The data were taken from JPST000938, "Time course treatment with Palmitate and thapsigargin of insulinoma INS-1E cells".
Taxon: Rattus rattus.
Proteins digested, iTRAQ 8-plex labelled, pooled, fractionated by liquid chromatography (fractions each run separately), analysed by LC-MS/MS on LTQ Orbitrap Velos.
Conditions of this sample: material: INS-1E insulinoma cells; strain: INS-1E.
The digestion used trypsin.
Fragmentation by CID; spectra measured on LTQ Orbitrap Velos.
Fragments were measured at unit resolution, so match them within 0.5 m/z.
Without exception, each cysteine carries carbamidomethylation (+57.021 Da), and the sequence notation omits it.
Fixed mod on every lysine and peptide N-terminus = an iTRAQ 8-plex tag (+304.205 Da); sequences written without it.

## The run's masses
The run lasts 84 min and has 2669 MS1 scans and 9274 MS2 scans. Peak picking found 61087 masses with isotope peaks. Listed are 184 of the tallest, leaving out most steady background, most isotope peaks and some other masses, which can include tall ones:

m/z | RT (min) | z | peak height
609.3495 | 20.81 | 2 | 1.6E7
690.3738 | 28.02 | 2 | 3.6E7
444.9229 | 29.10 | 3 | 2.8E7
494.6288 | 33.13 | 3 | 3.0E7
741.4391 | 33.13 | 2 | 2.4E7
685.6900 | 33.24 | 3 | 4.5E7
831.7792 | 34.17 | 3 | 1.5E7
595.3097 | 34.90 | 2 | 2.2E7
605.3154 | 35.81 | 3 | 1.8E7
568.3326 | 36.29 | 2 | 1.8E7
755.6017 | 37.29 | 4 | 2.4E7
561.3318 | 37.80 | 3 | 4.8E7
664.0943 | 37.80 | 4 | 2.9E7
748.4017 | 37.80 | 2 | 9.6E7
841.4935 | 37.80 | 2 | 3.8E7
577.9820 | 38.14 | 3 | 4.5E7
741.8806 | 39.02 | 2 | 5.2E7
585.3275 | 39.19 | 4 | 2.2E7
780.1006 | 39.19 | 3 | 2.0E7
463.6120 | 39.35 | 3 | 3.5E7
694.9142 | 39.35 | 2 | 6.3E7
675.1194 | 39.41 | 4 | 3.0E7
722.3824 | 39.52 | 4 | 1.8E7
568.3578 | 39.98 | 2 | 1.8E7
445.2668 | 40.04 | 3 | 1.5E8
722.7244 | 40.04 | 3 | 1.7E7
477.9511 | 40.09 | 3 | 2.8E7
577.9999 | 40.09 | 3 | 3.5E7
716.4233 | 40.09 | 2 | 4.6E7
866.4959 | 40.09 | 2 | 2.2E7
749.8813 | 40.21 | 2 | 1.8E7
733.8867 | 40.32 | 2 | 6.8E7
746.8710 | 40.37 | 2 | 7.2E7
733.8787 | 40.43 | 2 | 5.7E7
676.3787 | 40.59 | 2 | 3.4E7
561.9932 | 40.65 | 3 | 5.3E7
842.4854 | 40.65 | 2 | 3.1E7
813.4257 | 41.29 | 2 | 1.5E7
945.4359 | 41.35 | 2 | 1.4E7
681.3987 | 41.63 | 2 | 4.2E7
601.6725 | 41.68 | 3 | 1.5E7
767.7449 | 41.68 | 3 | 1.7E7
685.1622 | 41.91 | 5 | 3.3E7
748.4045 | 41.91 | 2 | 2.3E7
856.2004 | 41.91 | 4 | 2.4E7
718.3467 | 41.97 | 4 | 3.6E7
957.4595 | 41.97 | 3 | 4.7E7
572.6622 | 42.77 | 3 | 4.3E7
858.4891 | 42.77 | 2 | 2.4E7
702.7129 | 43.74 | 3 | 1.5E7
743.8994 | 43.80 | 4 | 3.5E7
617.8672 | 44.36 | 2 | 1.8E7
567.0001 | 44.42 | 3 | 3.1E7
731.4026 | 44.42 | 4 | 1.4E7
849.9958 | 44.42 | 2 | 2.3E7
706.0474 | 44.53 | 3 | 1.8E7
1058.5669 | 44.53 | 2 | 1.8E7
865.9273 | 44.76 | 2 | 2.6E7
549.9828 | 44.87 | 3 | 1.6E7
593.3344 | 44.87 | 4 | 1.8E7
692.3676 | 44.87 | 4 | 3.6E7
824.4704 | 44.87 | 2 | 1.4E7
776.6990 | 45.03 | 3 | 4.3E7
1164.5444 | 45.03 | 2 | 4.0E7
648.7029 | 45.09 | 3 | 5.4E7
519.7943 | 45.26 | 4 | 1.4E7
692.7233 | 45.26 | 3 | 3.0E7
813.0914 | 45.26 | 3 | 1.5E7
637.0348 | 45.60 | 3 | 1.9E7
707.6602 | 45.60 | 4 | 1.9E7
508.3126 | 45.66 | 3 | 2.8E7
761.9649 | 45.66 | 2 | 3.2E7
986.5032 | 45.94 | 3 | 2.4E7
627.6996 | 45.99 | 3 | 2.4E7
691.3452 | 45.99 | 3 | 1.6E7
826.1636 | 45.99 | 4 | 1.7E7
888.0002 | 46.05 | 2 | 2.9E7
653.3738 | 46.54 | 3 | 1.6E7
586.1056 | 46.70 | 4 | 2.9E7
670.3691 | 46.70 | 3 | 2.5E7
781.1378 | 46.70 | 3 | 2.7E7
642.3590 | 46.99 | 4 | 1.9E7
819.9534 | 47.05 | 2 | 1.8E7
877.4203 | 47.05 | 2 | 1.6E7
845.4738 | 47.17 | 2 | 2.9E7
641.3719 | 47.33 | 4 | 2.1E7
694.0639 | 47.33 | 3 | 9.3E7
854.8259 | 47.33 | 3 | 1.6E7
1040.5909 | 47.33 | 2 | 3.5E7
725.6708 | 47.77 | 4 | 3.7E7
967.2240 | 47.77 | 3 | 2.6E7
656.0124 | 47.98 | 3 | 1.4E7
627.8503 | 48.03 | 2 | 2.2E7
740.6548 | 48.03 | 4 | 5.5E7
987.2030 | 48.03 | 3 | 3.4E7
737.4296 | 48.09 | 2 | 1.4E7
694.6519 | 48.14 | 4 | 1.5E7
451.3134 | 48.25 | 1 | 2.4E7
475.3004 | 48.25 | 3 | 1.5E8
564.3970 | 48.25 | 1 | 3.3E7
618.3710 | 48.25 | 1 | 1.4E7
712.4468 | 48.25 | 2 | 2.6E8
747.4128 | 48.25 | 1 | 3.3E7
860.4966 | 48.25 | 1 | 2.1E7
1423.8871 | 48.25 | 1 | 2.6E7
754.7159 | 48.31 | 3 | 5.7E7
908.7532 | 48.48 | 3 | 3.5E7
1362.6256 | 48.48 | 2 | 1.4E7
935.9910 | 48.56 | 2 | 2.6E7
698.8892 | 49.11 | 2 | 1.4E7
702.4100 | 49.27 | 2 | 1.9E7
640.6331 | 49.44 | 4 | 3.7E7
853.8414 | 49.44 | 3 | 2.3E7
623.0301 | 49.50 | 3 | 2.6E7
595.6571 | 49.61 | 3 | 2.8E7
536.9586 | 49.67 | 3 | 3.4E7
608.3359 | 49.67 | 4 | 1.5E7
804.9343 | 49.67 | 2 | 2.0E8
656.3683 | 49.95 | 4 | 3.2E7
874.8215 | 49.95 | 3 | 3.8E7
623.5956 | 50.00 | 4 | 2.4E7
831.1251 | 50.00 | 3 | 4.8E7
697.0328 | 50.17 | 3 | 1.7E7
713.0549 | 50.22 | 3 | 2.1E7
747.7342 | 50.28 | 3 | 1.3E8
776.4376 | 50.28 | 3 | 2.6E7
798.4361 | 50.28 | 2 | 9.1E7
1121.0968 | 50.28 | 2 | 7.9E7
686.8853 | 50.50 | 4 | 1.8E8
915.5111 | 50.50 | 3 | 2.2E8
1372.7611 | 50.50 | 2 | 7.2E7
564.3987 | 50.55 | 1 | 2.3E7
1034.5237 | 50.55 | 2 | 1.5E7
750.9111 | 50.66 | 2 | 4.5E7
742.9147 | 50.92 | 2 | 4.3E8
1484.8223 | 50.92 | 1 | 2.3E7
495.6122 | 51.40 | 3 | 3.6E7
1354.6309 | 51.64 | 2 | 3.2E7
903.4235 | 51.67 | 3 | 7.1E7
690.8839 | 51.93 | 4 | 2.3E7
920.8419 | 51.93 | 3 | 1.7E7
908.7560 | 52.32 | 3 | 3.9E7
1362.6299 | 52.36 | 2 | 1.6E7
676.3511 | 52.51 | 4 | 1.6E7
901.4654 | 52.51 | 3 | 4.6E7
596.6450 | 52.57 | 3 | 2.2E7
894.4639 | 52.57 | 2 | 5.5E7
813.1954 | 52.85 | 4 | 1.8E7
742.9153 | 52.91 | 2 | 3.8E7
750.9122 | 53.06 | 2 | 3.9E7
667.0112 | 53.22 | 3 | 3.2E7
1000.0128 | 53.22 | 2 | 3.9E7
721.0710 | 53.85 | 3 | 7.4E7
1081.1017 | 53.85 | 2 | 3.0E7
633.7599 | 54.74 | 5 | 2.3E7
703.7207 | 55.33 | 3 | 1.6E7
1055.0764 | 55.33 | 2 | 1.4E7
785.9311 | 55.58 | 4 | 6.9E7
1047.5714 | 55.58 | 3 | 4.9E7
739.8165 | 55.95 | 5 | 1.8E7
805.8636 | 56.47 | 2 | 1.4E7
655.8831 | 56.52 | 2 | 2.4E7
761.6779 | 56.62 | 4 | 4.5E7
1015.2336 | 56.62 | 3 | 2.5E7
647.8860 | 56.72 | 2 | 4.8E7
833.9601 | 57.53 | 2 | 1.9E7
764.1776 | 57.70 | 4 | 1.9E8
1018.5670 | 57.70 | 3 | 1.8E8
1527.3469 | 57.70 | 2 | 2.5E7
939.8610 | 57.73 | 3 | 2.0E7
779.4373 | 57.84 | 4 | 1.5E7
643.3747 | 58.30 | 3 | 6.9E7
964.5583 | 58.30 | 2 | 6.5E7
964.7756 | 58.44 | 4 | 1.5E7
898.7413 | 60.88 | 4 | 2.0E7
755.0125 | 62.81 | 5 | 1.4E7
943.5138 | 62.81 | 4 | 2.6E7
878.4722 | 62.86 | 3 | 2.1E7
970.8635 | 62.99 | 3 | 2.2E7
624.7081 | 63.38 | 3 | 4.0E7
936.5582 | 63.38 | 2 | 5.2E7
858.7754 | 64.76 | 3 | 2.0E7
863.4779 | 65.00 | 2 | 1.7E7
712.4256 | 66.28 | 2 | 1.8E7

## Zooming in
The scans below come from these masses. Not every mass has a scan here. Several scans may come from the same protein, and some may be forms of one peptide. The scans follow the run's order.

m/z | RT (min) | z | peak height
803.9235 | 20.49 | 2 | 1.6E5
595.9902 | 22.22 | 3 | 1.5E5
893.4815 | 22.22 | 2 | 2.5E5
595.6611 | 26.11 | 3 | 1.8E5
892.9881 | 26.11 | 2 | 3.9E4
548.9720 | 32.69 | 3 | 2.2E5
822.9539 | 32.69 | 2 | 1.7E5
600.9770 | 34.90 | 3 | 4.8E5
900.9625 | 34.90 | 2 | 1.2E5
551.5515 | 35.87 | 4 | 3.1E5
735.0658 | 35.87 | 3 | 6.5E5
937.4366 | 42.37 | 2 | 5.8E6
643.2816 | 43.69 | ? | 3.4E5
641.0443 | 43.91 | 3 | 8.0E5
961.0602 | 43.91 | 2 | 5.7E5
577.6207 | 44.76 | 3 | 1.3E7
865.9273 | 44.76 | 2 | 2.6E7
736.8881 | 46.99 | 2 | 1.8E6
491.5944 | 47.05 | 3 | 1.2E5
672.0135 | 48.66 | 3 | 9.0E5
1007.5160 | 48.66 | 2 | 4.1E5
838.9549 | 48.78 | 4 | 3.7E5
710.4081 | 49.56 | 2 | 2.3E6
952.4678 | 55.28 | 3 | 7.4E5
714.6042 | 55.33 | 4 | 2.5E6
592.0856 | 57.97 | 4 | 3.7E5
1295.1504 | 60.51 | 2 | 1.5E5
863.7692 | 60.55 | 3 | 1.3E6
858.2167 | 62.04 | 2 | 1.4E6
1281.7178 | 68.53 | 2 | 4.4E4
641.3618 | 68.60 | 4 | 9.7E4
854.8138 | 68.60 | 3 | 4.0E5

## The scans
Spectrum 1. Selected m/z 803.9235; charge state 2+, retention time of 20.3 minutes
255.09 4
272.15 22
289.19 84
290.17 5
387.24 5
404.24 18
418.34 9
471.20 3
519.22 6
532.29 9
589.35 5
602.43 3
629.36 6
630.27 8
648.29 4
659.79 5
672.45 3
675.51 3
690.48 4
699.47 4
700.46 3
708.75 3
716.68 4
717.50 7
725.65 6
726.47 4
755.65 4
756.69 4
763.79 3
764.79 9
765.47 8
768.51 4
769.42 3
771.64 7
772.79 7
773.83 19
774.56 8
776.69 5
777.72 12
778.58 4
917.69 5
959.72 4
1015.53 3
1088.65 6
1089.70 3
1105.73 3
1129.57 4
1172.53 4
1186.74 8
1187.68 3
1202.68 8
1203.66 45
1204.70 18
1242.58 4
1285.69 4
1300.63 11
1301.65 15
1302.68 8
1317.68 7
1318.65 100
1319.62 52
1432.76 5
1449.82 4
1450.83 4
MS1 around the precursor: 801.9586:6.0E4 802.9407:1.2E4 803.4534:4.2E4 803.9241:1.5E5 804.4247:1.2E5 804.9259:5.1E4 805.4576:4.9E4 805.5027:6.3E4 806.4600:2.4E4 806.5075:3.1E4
Putative peptide: LNGTLREDDNR
Confidence: almost certain
Fragment assignments: 272.15 y(2)-NH3 | 289.19 y(2) | 387.24 y(3)-NH3 | 404.24 y(3) | 418.34 b(1) | 519.22 y(4) | 532.29 b(2) | 589.35 b(3) | 630.27 y(5)-H2O | 648.29 y(5) | 672.45 b(4)-H2O | 690.48 b(4) | 959.72 b(6) | 1088.65 b(7) | 1089.70 b(7) 13C | 1172.53 y(10)-NH3 | 1186.74 b(8)-NH3 | 1187.68 b(8)-NH3 13C | 1203.66 b(8) | 1204.70 b(8) 13C | 1300.63 b(9)-H2O | 1301.65 b(9)-NH3 | 1302.68 b(9)-NH3 13C | 1318.65 b(9) | 1319.62 b(9) 13C | 1432.76 b(10)

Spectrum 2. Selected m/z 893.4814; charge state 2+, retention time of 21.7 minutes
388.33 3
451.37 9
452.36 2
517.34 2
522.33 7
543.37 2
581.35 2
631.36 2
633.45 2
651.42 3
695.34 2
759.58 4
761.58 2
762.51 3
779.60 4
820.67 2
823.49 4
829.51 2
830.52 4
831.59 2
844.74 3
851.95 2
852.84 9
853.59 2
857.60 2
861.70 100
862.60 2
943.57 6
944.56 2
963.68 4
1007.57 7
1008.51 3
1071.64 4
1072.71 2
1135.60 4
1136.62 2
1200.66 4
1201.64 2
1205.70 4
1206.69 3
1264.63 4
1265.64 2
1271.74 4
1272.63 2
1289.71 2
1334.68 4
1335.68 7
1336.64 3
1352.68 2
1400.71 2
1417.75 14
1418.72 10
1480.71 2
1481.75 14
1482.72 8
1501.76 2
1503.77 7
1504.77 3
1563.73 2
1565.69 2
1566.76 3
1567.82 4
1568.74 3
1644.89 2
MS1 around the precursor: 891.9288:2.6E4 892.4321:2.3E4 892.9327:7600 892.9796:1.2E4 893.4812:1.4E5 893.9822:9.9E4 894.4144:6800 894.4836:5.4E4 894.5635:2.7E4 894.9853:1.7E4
Putative peptide: M[+15.9949]ENQALQEAK
Confidence: almost certain
Fragment assignments: 451.37 y(1) | 522.33 y(2) | 581.35 b(2) | 633.45 y(3)-H2O | 651.42 y(3) | 695.34 b(3) | 762.51 y(4)-NH3 | 779.60 y(4) | 823.49 b(4) | 963.68 y(6) | 1007.57 b(6) | 1008.51 b(6) 13C | 1135.60 b(7) | 1136.62 b(7) 13C | 1205.70 y(8) | 1206.69 y(8) 13C | 1264.63 b(8) | 1265.64 b(8) 13C | 1334.68 y(9) | 1335.68 b(9) | 1336.64 b(9) 13C

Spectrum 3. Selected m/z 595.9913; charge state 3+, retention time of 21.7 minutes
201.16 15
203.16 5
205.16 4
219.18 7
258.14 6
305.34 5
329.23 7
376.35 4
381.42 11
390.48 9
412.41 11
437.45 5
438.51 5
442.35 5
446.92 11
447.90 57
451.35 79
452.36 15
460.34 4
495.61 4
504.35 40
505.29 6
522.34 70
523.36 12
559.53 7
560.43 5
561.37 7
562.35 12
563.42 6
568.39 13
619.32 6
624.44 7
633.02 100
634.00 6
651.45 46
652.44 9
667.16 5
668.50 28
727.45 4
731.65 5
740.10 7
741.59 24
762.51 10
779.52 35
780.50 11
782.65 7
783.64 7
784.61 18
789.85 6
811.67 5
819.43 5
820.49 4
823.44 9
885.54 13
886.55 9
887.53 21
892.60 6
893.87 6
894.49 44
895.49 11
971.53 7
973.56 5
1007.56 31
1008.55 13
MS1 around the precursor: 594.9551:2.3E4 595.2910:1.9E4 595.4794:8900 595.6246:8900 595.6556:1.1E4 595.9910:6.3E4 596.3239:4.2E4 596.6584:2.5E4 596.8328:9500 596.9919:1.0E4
Same neutral mass as scan 2, in a different charge state and at about the same time. The peaks in common include that scan's b(4), b(6), y(1), y(2), y(3) and y(4).
Putative peptide: M[+15.9949]ENQALQEAK
Confidence: almost certain
Fragment assignments: 390.48 y(4)²⁺ | 412.41 b(4)²⁺ | 446.92 y(5)²⁺ | 447.90 b(5)²⁺ | 451.35 y(1) | 504.35 b(6)²⁺ or y(2)-H2O | 522.34 y(2) | 523.36 y(2) 13C | 568.39 b(7)²⁺ | 633.02 b(8)²⁺ | 651.45 y(3) | 652.44 y(3) 13C | 762.51 y(4)-NH3 | 779.52 y(4) | 780.50 y(4) 13C | 823.44 b(4) | 892.60 y(5) | 894.49 b(5) | 895.49 b(5) 13C | 1007.56 b(6) | 1008.55 b(6) 13C

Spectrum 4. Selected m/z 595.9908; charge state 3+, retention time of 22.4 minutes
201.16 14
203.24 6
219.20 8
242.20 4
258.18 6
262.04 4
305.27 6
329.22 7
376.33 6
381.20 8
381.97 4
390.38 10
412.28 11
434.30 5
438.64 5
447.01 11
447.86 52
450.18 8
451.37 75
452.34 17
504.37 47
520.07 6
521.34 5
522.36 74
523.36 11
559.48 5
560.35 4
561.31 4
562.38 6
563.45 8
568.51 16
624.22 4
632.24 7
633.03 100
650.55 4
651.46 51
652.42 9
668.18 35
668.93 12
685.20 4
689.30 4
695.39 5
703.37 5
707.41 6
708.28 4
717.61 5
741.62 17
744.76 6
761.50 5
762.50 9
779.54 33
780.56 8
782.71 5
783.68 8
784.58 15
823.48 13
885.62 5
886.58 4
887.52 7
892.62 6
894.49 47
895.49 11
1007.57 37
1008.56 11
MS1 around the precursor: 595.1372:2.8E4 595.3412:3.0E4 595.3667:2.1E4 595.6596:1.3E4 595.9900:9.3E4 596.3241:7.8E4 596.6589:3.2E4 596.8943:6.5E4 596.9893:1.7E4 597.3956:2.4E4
The same precursor as scan 3. The peaks in common include scan 3's b(8)²⁺, y(1), y(2), y(3), y(4), y(4)²⁺, y(5) and y(5)²⁺.
Putative peptide: M[+15.9949]ENQALQEAK
Confidence: almost certain
Fragment assignments: 390.38 y(4)²⁺ | 412.28 b(4)²⁺ | 434.30 y(1)-NH3 | 447.01 y(5)²⁺ | 447.86 b(5)²⁺ | 451.37 y(1) | 504.37 b(6)²⁺ or y(2)-H2O | 522.36 y(2) | 523.36 y(2) 13C | 568.51 b(7)²⁺ | 633.03 b(8)²⁺ | 651.46 y(3) | 652.42 y(3) 13C | 668.18 y(9)²⁺ | 695.39 b(3) | 761.50 y(4)-H2O | 762.50 y(4)-NH3 | 779.54 y(4) | 780.56 y(4) 13C | 823.48 b(4) | 892.62 y(5) | 894.49 b(5) | 895.49 b(5) 13C | 1007.57 b(6) | 1008.56 b(6) 13C

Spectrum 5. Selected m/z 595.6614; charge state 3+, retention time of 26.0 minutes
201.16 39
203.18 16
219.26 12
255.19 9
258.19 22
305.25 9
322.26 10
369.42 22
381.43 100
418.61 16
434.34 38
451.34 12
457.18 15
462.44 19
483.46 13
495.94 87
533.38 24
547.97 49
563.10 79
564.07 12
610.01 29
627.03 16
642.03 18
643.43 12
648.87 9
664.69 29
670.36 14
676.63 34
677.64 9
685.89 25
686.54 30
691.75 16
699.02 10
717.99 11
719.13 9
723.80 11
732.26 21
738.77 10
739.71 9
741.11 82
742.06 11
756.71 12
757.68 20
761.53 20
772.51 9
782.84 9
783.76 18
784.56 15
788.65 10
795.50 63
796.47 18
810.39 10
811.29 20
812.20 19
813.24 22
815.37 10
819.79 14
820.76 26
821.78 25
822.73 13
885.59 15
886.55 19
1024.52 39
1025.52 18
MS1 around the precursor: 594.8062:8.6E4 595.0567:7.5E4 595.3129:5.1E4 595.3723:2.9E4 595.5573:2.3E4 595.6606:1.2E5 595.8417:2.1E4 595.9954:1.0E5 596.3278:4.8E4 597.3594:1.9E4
Putative peptide: EVFDNDGKPR
Confidence: almost certain
Fragment assignments: 255.19 y(2)-NH3 | 381.43 y(4)²⁺ | 434.34 b(1) | 495.94 y(6)²⁺ | 533.38 b(2) | 627.03 y(8)²⁺ | 676.63 y(9)²⁺ | 686.54 y(3)-H2O | 757.68 b(8)²⁺ | 761.53 y(4) | 795.50 b(4) | 796.47 b(4) 13C | 1024.52 b(6) | 1025.52 b(6) 13C

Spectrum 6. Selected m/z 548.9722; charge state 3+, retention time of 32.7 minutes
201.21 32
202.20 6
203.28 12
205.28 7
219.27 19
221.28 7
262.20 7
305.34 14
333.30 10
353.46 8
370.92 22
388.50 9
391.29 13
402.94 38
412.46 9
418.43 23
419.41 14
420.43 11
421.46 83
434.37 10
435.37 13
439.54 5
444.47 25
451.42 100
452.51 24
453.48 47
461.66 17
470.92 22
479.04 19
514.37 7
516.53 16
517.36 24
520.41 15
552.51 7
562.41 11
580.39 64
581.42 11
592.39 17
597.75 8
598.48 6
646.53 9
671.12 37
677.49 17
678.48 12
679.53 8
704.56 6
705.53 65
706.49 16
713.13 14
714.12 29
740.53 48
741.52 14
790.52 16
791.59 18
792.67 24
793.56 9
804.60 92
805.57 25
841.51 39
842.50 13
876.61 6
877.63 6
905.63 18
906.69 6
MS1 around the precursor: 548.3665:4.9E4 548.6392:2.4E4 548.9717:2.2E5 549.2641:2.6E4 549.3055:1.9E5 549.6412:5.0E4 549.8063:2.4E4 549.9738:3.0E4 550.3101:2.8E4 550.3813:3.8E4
Putative peptide: TEGLVTCEK
Confidence: almost certain
Fragment assignments: 353.46 b(4)²⁺ | 370.92 y(3)²⁺ | 402.94 b(5)²⁺ | 421.46 y(4)²⁺ | 434.37 y(1)-NH3 | 444.47 b(6)-H2O²⁺ | 451.42 y(1) | 452.51 y(1) 13C | 453.48 b(6)²⁺ | 470.92 y(5)²⁺ | 517.36 b(2)-H2O | 562.41 y(2)-H2O | 580.39 y(2) | 581.42 y(2) 13C | 592.39 b(3) | 705.53 b(4) | 706.49 b(4) 13C | 740.53 y(3) | 741.52 y(3) 13C | 804.60 b(5) | 805.57 b(5) 13C | 841.51 y(4) | 842.50 y(4) 13C | 905.63 b(6) | 906.69 b(6) 13C

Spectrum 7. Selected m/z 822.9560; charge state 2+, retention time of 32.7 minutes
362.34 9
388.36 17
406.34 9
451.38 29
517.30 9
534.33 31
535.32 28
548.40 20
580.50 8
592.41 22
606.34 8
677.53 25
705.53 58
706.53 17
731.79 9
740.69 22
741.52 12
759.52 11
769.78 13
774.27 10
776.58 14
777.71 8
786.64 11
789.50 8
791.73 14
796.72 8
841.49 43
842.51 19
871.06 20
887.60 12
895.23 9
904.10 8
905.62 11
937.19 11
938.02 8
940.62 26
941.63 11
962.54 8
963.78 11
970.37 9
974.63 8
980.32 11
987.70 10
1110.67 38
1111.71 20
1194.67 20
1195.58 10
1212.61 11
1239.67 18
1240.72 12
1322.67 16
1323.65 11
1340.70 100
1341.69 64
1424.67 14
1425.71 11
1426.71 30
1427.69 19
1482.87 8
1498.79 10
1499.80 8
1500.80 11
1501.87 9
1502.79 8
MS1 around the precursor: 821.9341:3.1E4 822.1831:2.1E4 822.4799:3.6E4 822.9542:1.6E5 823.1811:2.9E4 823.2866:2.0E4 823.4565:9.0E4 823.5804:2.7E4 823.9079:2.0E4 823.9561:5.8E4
The same neutral mass as scan 6, in a different charge state and at about the same time. Recurring here: scan 6's b(3), b(4), b(6), y(1), y(2) and y(4).
Putative peptide: TEGLVTCEK
Confidence: almost certain
Fragment assignments: 406.34 b(1) | 451.38 y(1) | 517.30 b(2)-H2O | 535.32 b(2) | 580.50 y(2) | 592.41 b(3) | 705.53 b(4) | 706.53 b(4) 13C | 776.58 a(5) | 841.49 y(4) | 842.51 y(4) 13C | 887.60 b(6)-H2O | 905.62 b(6) | 940.62 y(5) | 941.63 y(5) 13C | 1110.67 y(7) | 1111.71 y(7) 13C | 1194.67 b(8) | 1195.58 b(8) 13C | 1239.67 y(8) | 1240.72 y(8) 13C

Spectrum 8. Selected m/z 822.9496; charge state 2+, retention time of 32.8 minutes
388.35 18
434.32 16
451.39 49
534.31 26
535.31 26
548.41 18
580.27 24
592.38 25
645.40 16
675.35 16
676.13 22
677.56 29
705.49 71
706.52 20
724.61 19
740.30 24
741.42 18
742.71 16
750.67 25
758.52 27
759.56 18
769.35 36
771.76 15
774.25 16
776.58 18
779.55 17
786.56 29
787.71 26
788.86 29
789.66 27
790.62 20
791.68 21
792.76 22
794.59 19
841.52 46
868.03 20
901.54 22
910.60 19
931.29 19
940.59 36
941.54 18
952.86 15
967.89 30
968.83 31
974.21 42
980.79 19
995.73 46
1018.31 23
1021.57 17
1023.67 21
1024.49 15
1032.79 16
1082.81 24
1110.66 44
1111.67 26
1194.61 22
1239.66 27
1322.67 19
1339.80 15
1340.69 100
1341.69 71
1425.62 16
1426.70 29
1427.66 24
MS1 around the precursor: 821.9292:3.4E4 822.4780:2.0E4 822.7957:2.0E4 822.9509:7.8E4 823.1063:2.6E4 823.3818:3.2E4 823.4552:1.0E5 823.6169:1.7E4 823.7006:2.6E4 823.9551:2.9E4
The same neutral mass as scan 6, at another charge and at about the same time. Shared peaks include that scan's b(3), b(4), y(1), y(2), y(3) and y(4).
Putative peptide: TEGLVTCEK
Confidence: highly likely
Fragment assignments: 434.32 y(1)-NH3 | 451.39 y(1) | 535.31 b(2) | 580.27 y(2) | 592.38 b(3) | 705.49 b(4) | 706.52 b(4) 13C | 740.30 y(3) | 776.58 a(5) | 786.56 b(5)-H2O | 841.52 y(4) | 940.59 y(5) | 941.54 y(5) 13C | 1110.66 y(7) | 1111.67 y(7) 13C | 1194.61 b(8) | 1239.66 y(8)

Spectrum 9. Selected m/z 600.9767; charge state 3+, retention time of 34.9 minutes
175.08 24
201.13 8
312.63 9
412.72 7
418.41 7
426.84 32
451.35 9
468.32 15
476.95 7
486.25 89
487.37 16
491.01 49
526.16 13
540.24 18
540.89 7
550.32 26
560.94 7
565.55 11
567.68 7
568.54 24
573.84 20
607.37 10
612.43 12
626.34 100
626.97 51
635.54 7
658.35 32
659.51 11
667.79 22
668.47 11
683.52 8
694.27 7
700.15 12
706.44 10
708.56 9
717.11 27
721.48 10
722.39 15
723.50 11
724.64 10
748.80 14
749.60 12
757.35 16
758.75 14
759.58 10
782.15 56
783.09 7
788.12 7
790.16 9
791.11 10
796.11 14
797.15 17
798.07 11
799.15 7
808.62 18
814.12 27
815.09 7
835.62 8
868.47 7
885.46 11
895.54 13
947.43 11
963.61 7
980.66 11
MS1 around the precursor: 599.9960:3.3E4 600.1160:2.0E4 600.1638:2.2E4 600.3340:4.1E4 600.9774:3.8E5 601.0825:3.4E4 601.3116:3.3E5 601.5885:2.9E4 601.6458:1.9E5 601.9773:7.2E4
Putative peptide: YRVEQVGDM[+15.9949]IDR
Confidence: almost certain
Fragment assignments: 175.08 y(1) | 426.84 b(4)²⁺ | 468.32 b(1) | 491.01 b(5)²⁺ | 540.24 y(9)²⁺ or b(6)²⁺ | 550.32 y(4) | 607.37 b(2)-NH3 | 626.34 b(8)²⁺ | 658.35 y(11)-H2O²⁺ | 667.79 y(11)²⁺ | 700.15 b(9)²⁺ | 706.44 b(3)-NH3 | 722.39 y(6) | 814.12 b(11)²⁺ | 963.61 b(5)-NH3 | 980.66 b(5)

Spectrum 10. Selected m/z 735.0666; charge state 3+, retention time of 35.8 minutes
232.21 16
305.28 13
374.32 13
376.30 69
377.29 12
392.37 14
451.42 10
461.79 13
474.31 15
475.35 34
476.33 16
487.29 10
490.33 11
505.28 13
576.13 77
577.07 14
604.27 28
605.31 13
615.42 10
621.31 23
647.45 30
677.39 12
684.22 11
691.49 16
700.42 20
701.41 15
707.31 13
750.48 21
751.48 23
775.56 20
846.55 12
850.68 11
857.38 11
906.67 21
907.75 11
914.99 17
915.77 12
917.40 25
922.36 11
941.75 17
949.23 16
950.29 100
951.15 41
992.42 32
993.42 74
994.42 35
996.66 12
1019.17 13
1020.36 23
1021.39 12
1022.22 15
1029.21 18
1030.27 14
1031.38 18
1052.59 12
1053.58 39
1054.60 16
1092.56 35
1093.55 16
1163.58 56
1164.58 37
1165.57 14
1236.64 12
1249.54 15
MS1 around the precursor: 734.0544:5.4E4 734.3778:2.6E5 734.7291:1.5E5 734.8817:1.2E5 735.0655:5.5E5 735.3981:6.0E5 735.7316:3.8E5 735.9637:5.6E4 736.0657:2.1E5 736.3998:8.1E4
Putative peptide: SLAAAGYDVEKNNSR
Confidence: almost certain
Fragment assignments: 376.30 y(3) | 377.29 y(3) 13C | 392.37 b(1) | 487.29 b(2)-H2O | 490.33 y(4) | 505.28 b(2) | 576.13 y(7)²⁺ | 647.45 b(4) | 700.42 b(5)-H2O | 775.56 b(6) | 857.38 b(11)²⁺ | 906.67 y(14)²⁺ | 914.99 b(12)²⁺ | 1053.58 b(8) | 1054.60 b(8) 13C

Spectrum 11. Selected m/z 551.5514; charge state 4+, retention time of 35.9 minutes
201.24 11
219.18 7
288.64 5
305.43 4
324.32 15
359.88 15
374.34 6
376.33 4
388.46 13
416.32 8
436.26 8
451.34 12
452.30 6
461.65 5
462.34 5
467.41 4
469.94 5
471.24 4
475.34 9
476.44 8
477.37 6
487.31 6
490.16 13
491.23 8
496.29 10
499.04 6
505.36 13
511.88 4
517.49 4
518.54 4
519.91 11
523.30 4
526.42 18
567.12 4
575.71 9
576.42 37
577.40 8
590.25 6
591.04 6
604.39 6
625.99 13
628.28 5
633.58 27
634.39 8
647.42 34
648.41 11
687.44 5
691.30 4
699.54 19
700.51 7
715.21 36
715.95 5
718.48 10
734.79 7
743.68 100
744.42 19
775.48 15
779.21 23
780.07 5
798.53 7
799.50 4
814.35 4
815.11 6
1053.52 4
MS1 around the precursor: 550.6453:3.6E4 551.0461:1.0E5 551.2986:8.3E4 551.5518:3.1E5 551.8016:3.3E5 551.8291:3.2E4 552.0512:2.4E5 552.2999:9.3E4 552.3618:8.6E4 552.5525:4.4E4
Same neutral mass as scan 10, in a different charge state and at about the same time. Shared peaks include scan 10's b(2), b(4), b(6), b(8), y(3) and y(7)²⁺.
Putative peptide: SLAAAGYDVEKNNSR
Confidence: almost certain
Fragment assignments: 324.32 b(4)²⁺ | 359.88 b(5)²⁺ | 376.33 y(3) | 388.46 b(6)²⁺ | 469.94 b(7)²⁺ | 487.31 b(2)-H2O | 490.16 y(4) or y(10)-H2O³⁺ | 496.29 y(10)³⁺ | 505.36 b(2) | 519.91 y(11)³⁺ | 526.42 y(6)²⁺ | 575.71 y(7)²⁺ | 576.42 b(3) | 577.40 b(3) 13C | 633.58 y(8)²⁺ | 647.42 b(4) | 648.41 b(4) 13C | 715.21 y(9)²⁺ | 718.48 b(5) | 743.68 y(10)²⁺ | 775.48 b(6) | 779.21 y(11)²⁺ | 814.35 y(12)²⁺ | 1053.52 b(8)

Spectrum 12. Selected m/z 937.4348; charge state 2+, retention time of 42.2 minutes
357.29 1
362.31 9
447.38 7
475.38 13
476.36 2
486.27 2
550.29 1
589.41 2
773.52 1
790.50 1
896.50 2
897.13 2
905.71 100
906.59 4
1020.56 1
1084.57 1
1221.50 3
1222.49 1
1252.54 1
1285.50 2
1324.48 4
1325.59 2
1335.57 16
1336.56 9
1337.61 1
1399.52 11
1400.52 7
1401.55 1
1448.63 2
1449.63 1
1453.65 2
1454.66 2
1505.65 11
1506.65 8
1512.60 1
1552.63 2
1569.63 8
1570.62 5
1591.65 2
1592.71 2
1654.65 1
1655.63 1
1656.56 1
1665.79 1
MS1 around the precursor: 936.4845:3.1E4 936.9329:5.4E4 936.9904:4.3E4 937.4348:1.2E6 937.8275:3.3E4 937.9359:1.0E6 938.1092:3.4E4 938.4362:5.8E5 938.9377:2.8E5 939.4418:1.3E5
Putative peptide: no confident match

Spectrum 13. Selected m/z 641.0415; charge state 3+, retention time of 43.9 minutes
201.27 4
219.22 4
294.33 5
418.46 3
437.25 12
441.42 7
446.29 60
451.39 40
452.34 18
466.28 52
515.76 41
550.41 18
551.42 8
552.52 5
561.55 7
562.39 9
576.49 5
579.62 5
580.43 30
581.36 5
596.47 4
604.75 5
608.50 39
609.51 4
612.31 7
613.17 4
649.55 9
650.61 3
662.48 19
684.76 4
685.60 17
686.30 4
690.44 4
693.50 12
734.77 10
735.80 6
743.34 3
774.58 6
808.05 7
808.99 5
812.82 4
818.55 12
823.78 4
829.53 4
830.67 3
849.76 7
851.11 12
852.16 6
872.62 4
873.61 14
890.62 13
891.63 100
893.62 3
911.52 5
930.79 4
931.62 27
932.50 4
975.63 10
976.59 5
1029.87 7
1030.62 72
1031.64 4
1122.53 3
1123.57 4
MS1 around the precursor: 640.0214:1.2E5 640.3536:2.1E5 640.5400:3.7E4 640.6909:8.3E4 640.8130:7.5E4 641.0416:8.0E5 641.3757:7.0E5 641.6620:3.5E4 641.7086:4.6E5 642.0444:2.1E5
Putative peptide: QQEQLVPTLEK
Confidence: almost certain
Fragment assignments: 437.25 y(5)-H2O²⁺ | 446.29 y(5)²⁺ | 451.39 y(1) | 466.28 b(5)²⁺ | 515.76 b(6)²⁺ | 562.39 y(2)-H2O | 580.43 y(2) | 581.36 y(2) 13C | 662.48 a(3) or b(9)-H2O²⁺ | 690.44 b(3) | 693.50 y(3) | 818.55 b(4) | 873.61 y(5)-H2O | 891.63 y(5) | 931.62 b(5) | 932.50 b(5) 13C | 1030.62 b(6) | 1031.64 b(6) 13C

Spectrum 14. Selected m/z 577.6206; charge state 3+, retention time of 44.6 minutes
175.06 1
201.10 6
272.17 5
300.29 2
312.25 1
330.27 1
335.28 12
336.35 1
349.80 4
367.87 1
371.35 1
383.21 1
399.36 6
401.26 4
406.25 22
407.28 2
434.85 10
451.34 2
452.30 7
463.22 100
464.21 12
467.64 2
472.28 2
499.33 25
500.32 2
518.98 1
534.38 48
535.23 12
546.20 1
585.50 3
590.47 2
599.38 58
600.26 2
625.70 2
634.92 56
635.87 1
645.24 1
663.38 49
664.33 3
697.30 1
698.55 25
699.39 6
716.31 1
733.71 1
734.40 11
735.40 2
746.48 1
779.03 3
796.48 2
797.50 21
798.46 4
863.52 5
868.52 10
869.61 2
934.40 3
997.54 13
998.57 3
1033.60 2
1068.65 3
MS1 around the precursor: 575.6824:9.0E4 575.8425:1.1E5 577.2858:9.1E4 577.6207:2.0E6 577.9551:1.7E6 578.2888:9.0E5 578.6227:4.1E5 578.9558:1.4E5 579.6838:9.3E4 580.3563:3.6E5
Putative peptide: M[+15.9949]FVVAEAEAGACR
Confidence: almost certain
Fragment assignments: 335.28 y(2) | 349.80 b(3)²⁺ | 406.25 y(3) | 407.28 y(3) 13C | 434.85 b(5)²⁺ | 452.30 b(1) | 463.22 y(4) | 464.21 y(4) 13C | 467.64 y(9)²⁺ | 499.33 b(6)²⁺ | 534.38 y(5) | 535.23 y(5) 13C | 599.38 b(2) or b(8)²⁺ | 634.92 b(9)²⁺ | 663.38 y(6) or b(10)²⁺ | 698.55 b(3) | 699.39 b(3) 13C | 734.40 y(7) | 735.40 y(7) 13C | 779.03 b(12)²⁺ | 797.50 b(4) | 798.46 b(4) 13C | 863.52 y(8) | 868.52 b(5) | 869.61 b(5) 13C | 934.40 y(9) | 997.54 b(6) | 998.57 b(6) 13C | 1033.60 y(10) | 1068.65 b(7)

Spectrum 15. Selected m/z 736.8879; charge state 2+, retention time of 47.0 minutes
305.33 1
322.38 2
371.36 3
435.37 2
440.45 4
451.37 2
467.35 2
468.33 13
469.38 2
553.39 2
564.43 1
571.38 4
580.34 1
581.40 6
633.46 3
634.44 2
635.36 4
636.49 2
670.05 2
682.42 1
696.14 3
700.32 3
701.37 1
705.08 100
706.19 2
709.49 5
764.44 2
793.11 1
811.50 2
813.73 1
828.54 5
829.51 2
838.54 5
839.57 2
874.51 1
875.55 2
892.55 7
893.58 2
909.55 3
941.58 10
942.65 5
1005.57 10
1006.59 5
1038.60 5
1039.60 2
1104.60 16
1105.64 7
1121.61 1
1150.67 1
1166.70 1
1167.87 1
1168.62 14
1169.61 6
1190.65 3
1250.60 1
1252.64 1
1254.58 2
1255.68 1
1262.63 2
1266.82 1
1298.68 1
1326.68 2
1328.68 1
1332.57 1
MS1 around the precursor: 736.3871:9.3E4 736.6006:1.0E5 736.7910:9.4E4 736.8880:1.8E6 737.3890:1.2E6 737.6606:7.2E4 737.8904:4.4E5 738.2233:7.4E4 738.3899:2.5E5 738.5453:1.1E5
Putative peptide: YIQEAEM[+15.9949]LR
Confidence: almost certain
Fragment assignments: 440.45 a(1) | 468.33 b(1) | 469.38 b(1) 13C | 581.40 b(2) | 635.36 y(5) | 636.49 y(5) 13C | 709.49 b(3) | 764.44 y(6) | 838.54 b(4) | 839.57 b(4) 13C | 909.55 b(5) | 1005.57 y(8) | 1006.59 y(8) 13C | 1038.60 b(6) | 1039.60 b(6) 13C | 1168.62 b(7)-NH3 | 1169.61 b(7)-NH3 13C

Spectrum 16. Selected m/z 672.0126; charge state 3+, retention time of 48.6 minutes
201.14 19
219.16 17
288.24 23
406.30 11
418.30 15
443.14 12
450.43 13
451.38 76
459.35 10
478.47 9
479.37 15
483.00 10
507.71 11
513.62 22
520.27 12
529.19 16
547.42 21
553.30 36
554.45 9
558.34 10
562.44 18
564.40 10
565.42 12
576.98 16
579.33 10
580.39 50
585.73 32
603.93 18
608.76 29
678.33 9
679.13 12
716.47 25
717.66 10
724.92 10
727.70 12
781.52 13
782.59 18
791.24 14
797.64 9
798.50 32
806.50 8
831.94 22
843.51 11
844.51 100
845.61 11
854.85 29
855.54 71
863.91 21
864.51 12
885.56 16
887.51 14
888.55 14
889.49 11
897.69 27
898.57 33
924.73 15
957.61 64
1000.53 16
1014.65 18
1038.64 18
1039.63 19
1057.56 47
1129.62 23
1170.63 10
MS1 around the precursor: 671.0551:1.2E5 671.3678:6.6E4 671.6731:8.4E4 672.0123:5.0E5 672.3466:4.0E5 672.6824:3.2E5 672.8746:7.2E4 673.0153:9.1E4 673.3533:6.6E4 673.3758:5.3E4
Putative peptide: TFYQIGDSW[+31.9898]EK
Confidence: highly likely
Fragment assignments: 406.30 b(1) | 451.38 y(1) | 479.37 b(5)²⁺ | 553.30 b(2) | 554.45 b(2) 13C | 562.44 y(2)-H2O | 565.42 b(7)²⁺ | 580.39 y(2) | 585.73 y(7)²⁺ | 716.47 b(3) | 717.66 b(3) 13C | 782.59 b(10)²⁺ | 798.50 y(3) | 844.51 b(4) | 845.61 b(4) 13C | 885.56 y(4) | 957.61 b(5) | 1000.53 y(5) | 1014.65 b(6) | 1057.56 y(6) | 1129.62 b(7) | 1170.63 y(7)

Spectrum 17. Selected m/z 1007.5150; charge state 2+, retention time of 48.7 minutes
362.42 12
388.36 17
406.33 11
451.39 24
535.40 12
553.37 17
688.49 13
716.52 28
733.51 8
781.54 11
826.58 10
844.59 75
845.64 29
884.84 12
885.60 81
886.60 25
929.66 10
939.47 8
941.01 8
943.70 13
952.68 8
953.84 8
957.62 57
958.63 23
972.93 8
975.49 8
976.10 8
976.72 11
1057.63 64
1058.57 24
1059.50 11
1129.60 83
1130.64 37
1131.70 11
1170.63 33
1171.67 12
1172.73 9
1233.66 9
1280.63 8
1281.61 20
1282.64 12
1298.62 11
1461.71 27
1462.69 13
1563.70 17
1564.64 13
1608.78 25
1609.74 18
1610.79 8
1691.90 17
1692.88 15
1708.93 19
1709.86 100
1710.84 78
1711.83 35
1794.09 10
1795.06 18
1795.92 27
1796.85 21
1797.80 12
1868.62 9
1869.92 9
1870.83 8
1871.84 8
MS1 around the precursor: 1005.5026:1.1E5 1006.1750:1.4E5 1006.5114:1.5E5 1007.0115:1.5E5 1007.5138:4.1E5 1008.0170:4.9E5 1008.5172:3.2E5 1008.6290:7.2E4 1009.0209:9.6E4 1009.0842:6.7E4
Same neutral mass as scan 16, in a different charge state and at about the same time. The peaks in common include scan 16's b(3), b(4), b(5), b(7), y(1), y(4), y(6) and y(7).
Putative peptide: TFYQIGDSW[+31.9898]EK
Confidence: highly likely
Fragment assignments: 406.33 b(1) | 451.39 y(1) | 535.40 b(2)-H2O | 553.37 b(2) | 688.49 a(3) | 716.52 b(3) | 781.54 y(3)-NH3 | 826.58 b(4)-H2O | 844.59 b(4) | 845.64 b(4) 13C | 885.60 y(4) | 886.60 y(4) 13C | 939.47 b(5)-H2O | 957.62 b(5) | 958.63 b(5) 13C | 1057.63 y(6) | 1058.57 y(6) 13C | 1129.60 b(7) | 1130.64 b(7) 13C | 1170.63 y(7) | 1171.67 y(7) 13C | 1280.63 y(8)-H2O | 1281.61 y(8)-NH3 | 1282.64 y(8)-NH3 13C | 1298.62 y(8) | 1461.71 y(9) | 1462.69 y(9) 13C | 1563.70 b(10) | 1564.64 b(10) 13C | 1608.78 y(10) | 1609.74 y(10) 13C

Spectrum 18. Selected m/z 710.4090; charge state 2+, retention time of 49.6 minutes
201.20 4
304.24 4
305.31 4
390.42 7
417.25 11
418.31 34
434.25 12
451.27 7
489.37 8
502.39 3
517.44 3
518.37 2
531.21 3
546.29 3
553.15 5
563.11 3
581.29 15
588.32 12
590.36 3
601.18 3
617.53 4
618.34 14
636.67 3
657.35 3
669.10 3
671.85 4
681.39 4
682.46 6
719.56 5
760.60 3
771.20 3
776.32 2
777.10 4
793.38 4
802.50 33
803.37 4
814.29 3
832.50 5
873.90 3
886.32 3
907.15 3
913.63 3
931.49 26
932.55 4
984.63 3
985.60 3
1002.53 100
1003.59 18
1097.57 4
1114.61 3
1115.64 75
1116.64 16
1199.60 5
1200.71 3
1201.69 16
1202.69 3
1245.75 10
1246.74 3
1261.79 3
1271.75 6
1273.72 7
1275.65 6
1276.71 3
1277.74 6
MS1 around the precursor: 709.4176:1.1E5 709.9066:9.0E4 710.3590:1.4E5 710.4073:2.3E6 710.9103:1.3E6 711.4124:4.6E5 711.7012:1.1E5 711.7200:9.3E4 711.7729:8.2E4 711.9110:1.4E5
Putative peptide: IAETLGNIER
Confidence: almost certain
Fragment assignments: 304.24 y(2) | 390.42 a(1) | 417.25 y(3) | 418.31 b(1) | 489.37 b(2) | 531.21 y(4) | 588.32 y(5) | 590.36 a(3) | 618.34 b(3) | 719.56 b(4) | 802.50 y(7) | 803.37 y(7) 13C | 832.50 b(5) | 931.49 y(8) | 932.55 y(8) 13C | 1002.53 y(9) | 1003.59 b(7) | 1245.75 b(9) | 1246.74 b(9) 13C

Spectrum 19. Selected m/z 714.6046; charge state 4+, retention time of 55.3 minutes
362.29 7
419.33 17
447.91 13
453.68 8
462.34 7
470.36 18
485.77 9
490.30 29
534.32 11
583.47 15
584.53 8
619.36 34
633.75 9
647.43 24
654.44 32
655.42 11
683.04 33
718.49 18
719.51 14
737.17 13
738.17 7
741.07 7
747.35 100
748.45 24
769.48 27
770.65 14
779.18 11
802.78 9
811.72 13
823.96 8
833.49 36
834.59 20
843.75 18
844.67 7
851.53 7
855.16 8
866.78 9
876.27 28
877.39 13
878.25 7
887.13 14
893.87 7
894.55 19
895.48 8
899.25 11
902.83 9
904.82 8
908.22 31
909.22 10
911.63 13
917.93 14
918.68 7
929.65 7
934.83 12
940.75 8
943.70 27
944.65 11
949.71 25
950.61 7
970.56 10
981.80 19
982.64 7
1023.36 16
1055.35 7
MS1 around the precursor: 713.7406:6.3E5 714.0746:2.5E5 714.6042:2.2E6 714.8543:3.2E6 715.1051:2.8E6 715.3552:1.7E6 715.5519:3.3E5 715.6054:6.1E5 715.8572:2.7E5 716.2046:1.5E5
Putative peptide: GGAEQFM[+15.9949]EETERSLHDAIM[+15.9949]IVR
Confidence: almost certain
Fragment assignments: 362.29 b(1) | 419.33 b(2) | 462.34 a(3) | 490.30 b(3) | 534.32 y(4) | 619.36 b(4) | 647.43 y(5) | 718.49 y(6) | 747.35 b(5) | 748.45 b(5) 13C | 779.18 y(13)²⁺ | 833.49 y(7) | 834.59 y(7) 13C | 843.75 y(14)²⁺ or b(12)²⁺ | 887.13 b(13)²⁺ | 894.55 b(6) | 895.48 b(6) 13C | 908.22 y(15)²⁺ | 943.70 b(14)²⁺ | 970.56 y(8) | 981.80 y(16)²⁺

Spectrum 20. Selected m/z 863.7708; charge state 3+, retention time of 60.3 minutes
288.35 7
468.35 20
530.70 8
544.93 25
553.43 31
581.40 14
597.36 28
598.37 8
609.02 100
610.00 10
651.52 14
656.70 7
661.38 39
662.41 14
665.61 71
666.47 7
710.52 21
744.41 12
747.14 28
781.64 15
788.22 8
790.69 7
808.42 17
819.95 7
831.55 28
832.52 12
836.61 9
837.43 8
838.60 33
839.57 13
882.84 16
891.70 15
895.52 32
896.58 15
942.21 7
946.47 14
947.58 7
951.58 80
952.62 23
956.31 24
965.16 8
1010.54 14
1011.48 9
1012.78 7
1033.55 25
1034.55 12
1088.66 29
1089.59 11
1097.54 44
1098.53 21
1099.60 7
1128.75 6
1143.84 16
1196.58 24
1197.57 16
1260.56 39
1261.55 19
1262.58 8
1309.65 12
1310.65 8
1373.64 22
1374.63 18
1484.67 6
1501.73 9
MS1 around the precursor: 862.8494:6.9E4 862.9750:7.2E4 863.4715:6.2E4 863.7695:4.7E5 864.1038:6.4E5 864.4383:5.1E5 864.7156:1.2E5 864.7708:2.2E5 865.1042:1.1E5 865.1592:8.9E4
Putative peptide: YLEQLHQLYSDSFPM[+15.9949]ELR
Confidence: almost certain
Fragment assignments: 288.35 y(2) | 468.35 b(1) | 544.93 b(6)²⁺ | 553.43 a(2) | 581.40 b(2) | 609.02 b(7)²⁺ | 661.38 y(5) | 662.41 y(5) 13C | 665.61 b(8)²⁺ | 710.52 b(3) | 747.14 b(9)²⁺ | 781.64 b(10)-H2O²⁺ | 790.69 b(10)²⁺ | 808.42 y(6) | 819.95 y(13)²⁺ | 838.60 b(4) | 839.57 b(4) 13C | 891.70 b(12)²⁺ | 895.52 y(7) | 896.58 y(7) 13C | 951.58 b(5) | 952.62 b(5) 13C | 965.16 b(13)²⁺ | 1010.54 y(8) | 1011.48 y(8) 13C | 1088.66 b(6) | 1089.59 b(6) 13C | 1097.54 y(9) | 1098.53 y(9) 13C | 1260.56 y(10) | 1261.55 y(10) 13C | 1373.64 y(11) | 1374.63 y(11) 13C | 1484.67 y(12)-NH3 | 1501.73 y(12)

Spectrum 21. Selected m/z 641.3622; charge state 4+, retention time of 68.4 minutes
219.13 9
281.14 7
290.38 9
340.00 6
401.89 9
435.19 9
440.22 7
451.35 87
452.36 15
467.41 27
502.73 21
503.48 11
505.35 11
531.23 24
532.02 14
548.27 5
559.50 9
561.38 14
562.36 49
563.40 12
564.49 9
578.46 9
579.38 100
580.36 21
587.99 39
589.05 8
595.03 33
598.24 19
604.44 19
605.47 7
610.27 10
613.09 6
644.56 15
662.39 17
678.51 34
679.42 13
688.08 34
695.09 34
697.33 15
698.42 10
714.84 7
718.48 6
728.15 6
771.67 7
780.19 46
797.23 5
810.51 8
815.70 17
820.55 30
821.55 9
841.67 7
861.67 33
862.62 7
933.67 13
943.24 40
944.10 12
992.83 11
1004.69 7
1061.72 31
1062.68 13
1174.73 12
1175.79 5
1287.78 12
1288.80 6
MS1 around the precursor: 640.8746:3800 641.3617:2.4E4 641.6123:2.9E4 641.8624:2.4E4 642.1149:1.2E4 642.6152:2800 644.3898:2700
Putative peptide: SIVSELAGLLSAM[+15.9949]EYVQK
Confidence: almost certain
Fragment assignments: 290.38 y(2)²⁺ | 340.00 y(3)²⁺ | 451.35 y(1) | 452.36 y(1) 13C | 467.41 b(6)²⁺ | 505.35 b(2) | 559.50 y(6)²⁺ | 561.38 y(2)-H2O | 562.36 y(2)-NH3 | 563.40 y(2)-NH3 13C | 579.38 y(2) | 580.36 y(2) 13C | 587.99 b(9)²⁺ | 595.03 y(7)²⁺ | 604.44 b(3) | 605.47 b(3) 13C | 644.56 b(10)²⁺ | 678.51 y(3) | 679.42 y(3) 13C | 688.08 b(11)²⁺ | 695.09 y(9)²⁺ | 780.19 y(11)²⁺ | 797.23 b(13)²⁺ | 815.70 y(12)²⁺ | 820.55 b(5) | 821.55 b(5) 13C | 841.67 y(4) | 861.67 b(14)²⁺ | 933.67 b(6) | 943.24 b(15)²⁺ | 992.83 b(16)²⁺ | 1004.69 b(7) | 1061.72 b(8) | 1062.68 b(8) 13C | 1174.73 b(9) | 1175.79 b(9) 13C | 1287.78 b(10) | 1288.80 b(10) 13C

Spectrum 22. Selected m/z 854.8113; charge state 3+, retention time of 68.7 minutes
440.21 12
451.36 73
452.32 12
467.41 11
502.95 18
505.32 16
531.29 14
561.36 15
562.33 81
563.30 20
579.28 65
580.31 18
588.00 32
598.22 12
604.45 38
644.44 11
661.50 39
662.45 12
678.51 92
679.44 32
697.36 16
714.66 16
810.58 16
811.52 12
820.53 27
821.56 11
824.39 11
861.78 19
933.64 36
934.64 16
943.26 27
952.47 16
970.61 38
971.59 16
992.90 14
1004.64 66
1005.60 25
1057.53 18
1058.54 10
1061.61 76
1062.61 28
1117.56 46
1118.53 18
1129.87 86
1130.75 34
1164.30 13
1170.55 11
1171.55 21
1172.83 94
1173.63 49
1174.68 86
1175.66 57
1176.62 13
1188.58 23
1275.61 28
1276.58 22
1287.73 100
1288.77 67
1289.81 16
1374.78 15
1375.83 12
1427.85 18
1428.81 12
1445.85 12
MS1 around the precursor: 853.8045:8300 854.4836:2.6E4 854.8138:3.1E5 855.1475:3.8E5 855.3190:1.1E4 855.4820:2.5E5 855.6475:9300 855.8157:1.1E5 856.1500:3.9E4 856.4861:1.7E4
Same neutral mass as scan 21, at another charge and at about the same time. Recurring here: that scan's b(10), b(10)²⁺, b(14)²⁺, b(15)²⁺, b(16)²⁺, y(1), y(2) and y(3).
Putative peptide: SIVSELAGLLSAM[+15.9949]EYVQK
Confidence: almost certain
Fragment assignments: 451.36 y(1) | 452.32 y(1) 13C | 505.32 b(2) | 561.36 y(2)-H2O | 579.28 y(2) | 580.31 y(2) 13C | 588.00 b(9)²⁺ | 604.45 b(3) | 644.44 b(10)²⁺ | 661.50 y(3)-NH3 | 662.45 y(3)-NH3 13C | 678.51 y(3) | 679.44 y(3) 13C | 714.66 b(12)-H2O²⁺ | 820.53 b(5) | 821.56 b(5) 13C | 861.78 b(14)²⁺ | 933.64 b(6) | 934.64 b(6) 13C | 943.26 b(15)²⁺ | 970.61 y(5) | 971.59 y(5) 13C | 992.90 b(16)²⁺ | 1004.64 b(7) | 1005.60 b(7) 13C | 1061.61 b(8) | 1062.61 b(8) 13C | 1117.56 y(6) | 1118.53 y(6) 13C | 1174.68 b(9) | 1175.66 b(9) 13C | 1188.58 y(7) | 1275.61 y(8) | 1276.58 y(8) 13C | 1287.73 b(10) | 1288.77 b(10) 13C | 1374.78 b(11) | 1375.83 b(11) 13C | 1427.85 b(12)-H2O | 1428.81 b(12)-H2O 13C | 1445.85 b(12)

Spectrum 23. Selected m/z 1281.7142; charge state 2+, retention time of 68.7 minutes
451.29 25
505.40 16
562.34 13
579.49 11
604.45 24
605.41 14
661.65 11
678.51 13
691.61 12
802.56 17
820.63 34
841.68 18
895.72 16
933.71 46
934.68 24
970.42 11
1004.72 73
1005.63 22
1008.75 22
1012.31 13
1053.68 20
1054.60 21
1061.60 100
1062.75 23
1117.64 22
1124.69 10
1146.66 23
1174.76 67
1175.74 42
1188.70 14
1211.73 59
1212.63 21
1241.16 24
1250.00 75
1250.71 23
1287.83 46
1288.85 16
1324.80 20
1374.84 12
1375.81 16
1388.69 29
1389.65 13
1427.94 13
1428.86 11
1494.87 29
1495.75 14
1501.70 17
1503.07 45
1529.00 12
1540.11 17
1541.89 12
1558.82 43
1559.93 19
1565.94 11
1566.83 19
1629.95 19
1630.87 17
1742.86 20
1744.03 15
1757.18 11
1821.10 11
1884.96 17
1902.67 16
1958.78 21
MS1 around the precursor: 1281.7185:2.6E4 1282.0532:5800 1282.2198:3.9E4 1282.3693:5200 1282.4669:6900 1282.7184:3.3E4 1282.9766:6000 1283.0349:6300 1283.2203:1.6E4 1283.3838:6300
The same neutral mass as scan 22, at another charge and at about the same time. Recurring here: scan 22's b(10), b(11), y(1), y(2), y(3), y(5), y(6) and y(7).
Putative peptide: SIVSELAGLLSAM[+15.9949]EYVQK
Confidence: almost certain
Fragment assignments: 451.29 y(1) | 505.40 b(2) | 562.34 y(2)-NH3 | 579.49 y(2) | 604.45 b(3) | 678.51 y(3) | 691.61 b(4) | 802.56 b(5)-H2O | 820.63 b(5) | 841.68 y(4) | 933.71 b(6) | 934.68 b(6) 13C | 970.42 y(5) | 1004.72 b(7) | 1005.63 b(7) 13C | 1061.60 b(8) | 1062.75 b(8) 13C | 1117.64 y(6) | 1174.76 b(9) | 1175.74 b(9) 13C | 1188.70 y(7) | 1287.83 b(10) | 1288.85 b(10) 13C | 1374.84 b(11) | 1388.69 y(9) | 1389.65 y(9) 13C | 1427.94 b(12)-H2O | 1428.86 b(12)-H2O 13C | 1501.70 y(10) | 1541.89 y(11)-NH3 | 1558.82 y(11) | 1559.93 y(11) 13C | 1629.95 y(12) | 1630.87 y(12) 13C | 1742.86 y(13) | 1744.03 y(13) 13C | 1884.96 b(15)

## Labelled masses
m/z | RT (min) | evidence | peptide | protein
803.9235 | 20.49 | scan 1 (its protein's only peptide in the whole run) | LNGTLREDDNR | Sf1 (rests on one peptide)
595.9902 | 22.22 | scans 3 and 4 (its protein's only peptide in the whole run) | M[+15.9949]ENQALQEAK | Arfgef1 (rests on one peptide)
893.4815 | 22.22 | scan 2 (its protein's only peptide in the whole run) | M[+15.9949]ENQALQEAK | Arfgef1 (rests on one peptide)
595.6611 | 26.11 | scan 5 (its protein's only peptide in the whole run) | EVFDNDGKPR | Ppp3ca (rests on one peptide)
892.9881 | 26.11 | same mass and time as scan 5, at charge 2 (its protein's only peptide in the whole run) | EVFDNDGKPR | Ppp3ca (rests on one peptide)
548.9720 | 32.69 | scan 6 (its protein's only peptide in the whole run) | TEGLVTCEK | Elf2 (rests on one peptide)
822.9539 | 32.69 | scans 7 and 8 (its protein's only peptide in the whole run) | TEGLVTCEK | Elf2 (rests on one peptide)
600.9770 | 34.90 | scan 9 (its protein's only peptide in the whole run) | YRVEQVGDM[+15.9949]IDR | Exoc7 (rests on one peptide)
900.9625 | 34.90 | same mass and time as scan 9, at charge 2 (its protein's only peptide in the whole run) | YRVEQVGDM[+15.9949]IDR | Exoc7 (rests on one peptide)
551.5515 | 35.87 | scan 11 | SLAAAGYDVEKNNSR | H1-1
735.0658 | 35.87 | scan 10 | SLAAAGYDVEKNNSR | H1-1
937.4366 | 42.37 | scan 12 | unknown | -
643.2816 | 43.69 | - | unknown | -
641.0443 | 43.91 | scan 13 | QQEQLVPTLEK | Fasn
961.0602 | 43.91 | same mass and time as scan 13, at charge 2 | QQEQLVPTLEK | Fasn
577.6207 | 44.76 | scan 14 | M[+15.9949]FVVAEAEAGACR | Atp2a3
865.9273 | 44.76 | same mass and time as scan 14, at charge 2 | M[+15.9949]FVVAEAEAGACR | Atp2a3
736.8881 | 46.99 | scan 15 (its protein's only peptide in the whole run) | YIQEAEM[+15.9949]LR | Cstf1 (rests on one peptide)
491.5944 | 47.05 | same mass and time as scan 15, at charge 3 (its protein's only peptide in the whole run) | YIQEAEM[+15.9949]LR | Cstf1 (rests on one peptide)
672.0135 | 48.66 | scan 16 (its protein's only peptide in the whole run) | TFYQIGDSW[+31.9898]EK | Fn1 (rests on one peptide)
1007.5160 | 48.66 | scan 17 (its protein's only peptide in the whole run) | TFYQIGDSW[+31.9898]EK | Fn1 (rests on one peptide)
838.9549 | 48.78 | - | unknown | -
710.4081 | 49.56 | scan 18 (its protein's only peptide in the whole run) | IAETLGNIER | Trip10 (rests on one peptide)
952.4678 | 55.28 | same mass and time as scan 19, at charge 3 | GGAEQFM[+15.9949]EETERSLHDAIM[+15.9949]IVR | Cct7
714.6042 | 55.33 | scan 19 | GGAEQFM[+15.9949]EETERSLHDAIM[+15.9949]IVR | Cct7
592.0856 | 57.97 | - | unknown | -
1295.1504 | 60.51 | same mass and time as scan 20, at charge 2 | YLEQLHQLYSDSFPM[+15.9949]ELR | Stat3
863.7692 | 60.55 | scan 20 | YLEQLHQLYSDSFPM[+15.9949]ELR | Stat3
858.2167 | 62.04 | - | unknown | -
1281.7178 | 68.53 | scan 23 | SIVSELAGLLSAM[+15.9949]EYVQK | Stat3
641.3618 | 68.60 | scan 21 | SIVSELAGLLSAM[+15.9949]EYVQK | Stat3
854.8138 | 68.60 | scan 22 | SIVSELAGLLSAM[+15.9949]EYVQK | Stat3

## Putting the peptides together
- Scans 20, 21, 22 and 23: 2 peptides of Signal transducer and activator of transcription 3 (Stat3, P52631, Rattus norvegicus). These scans cover residues 14-31 and 216-233 of its 770 residues.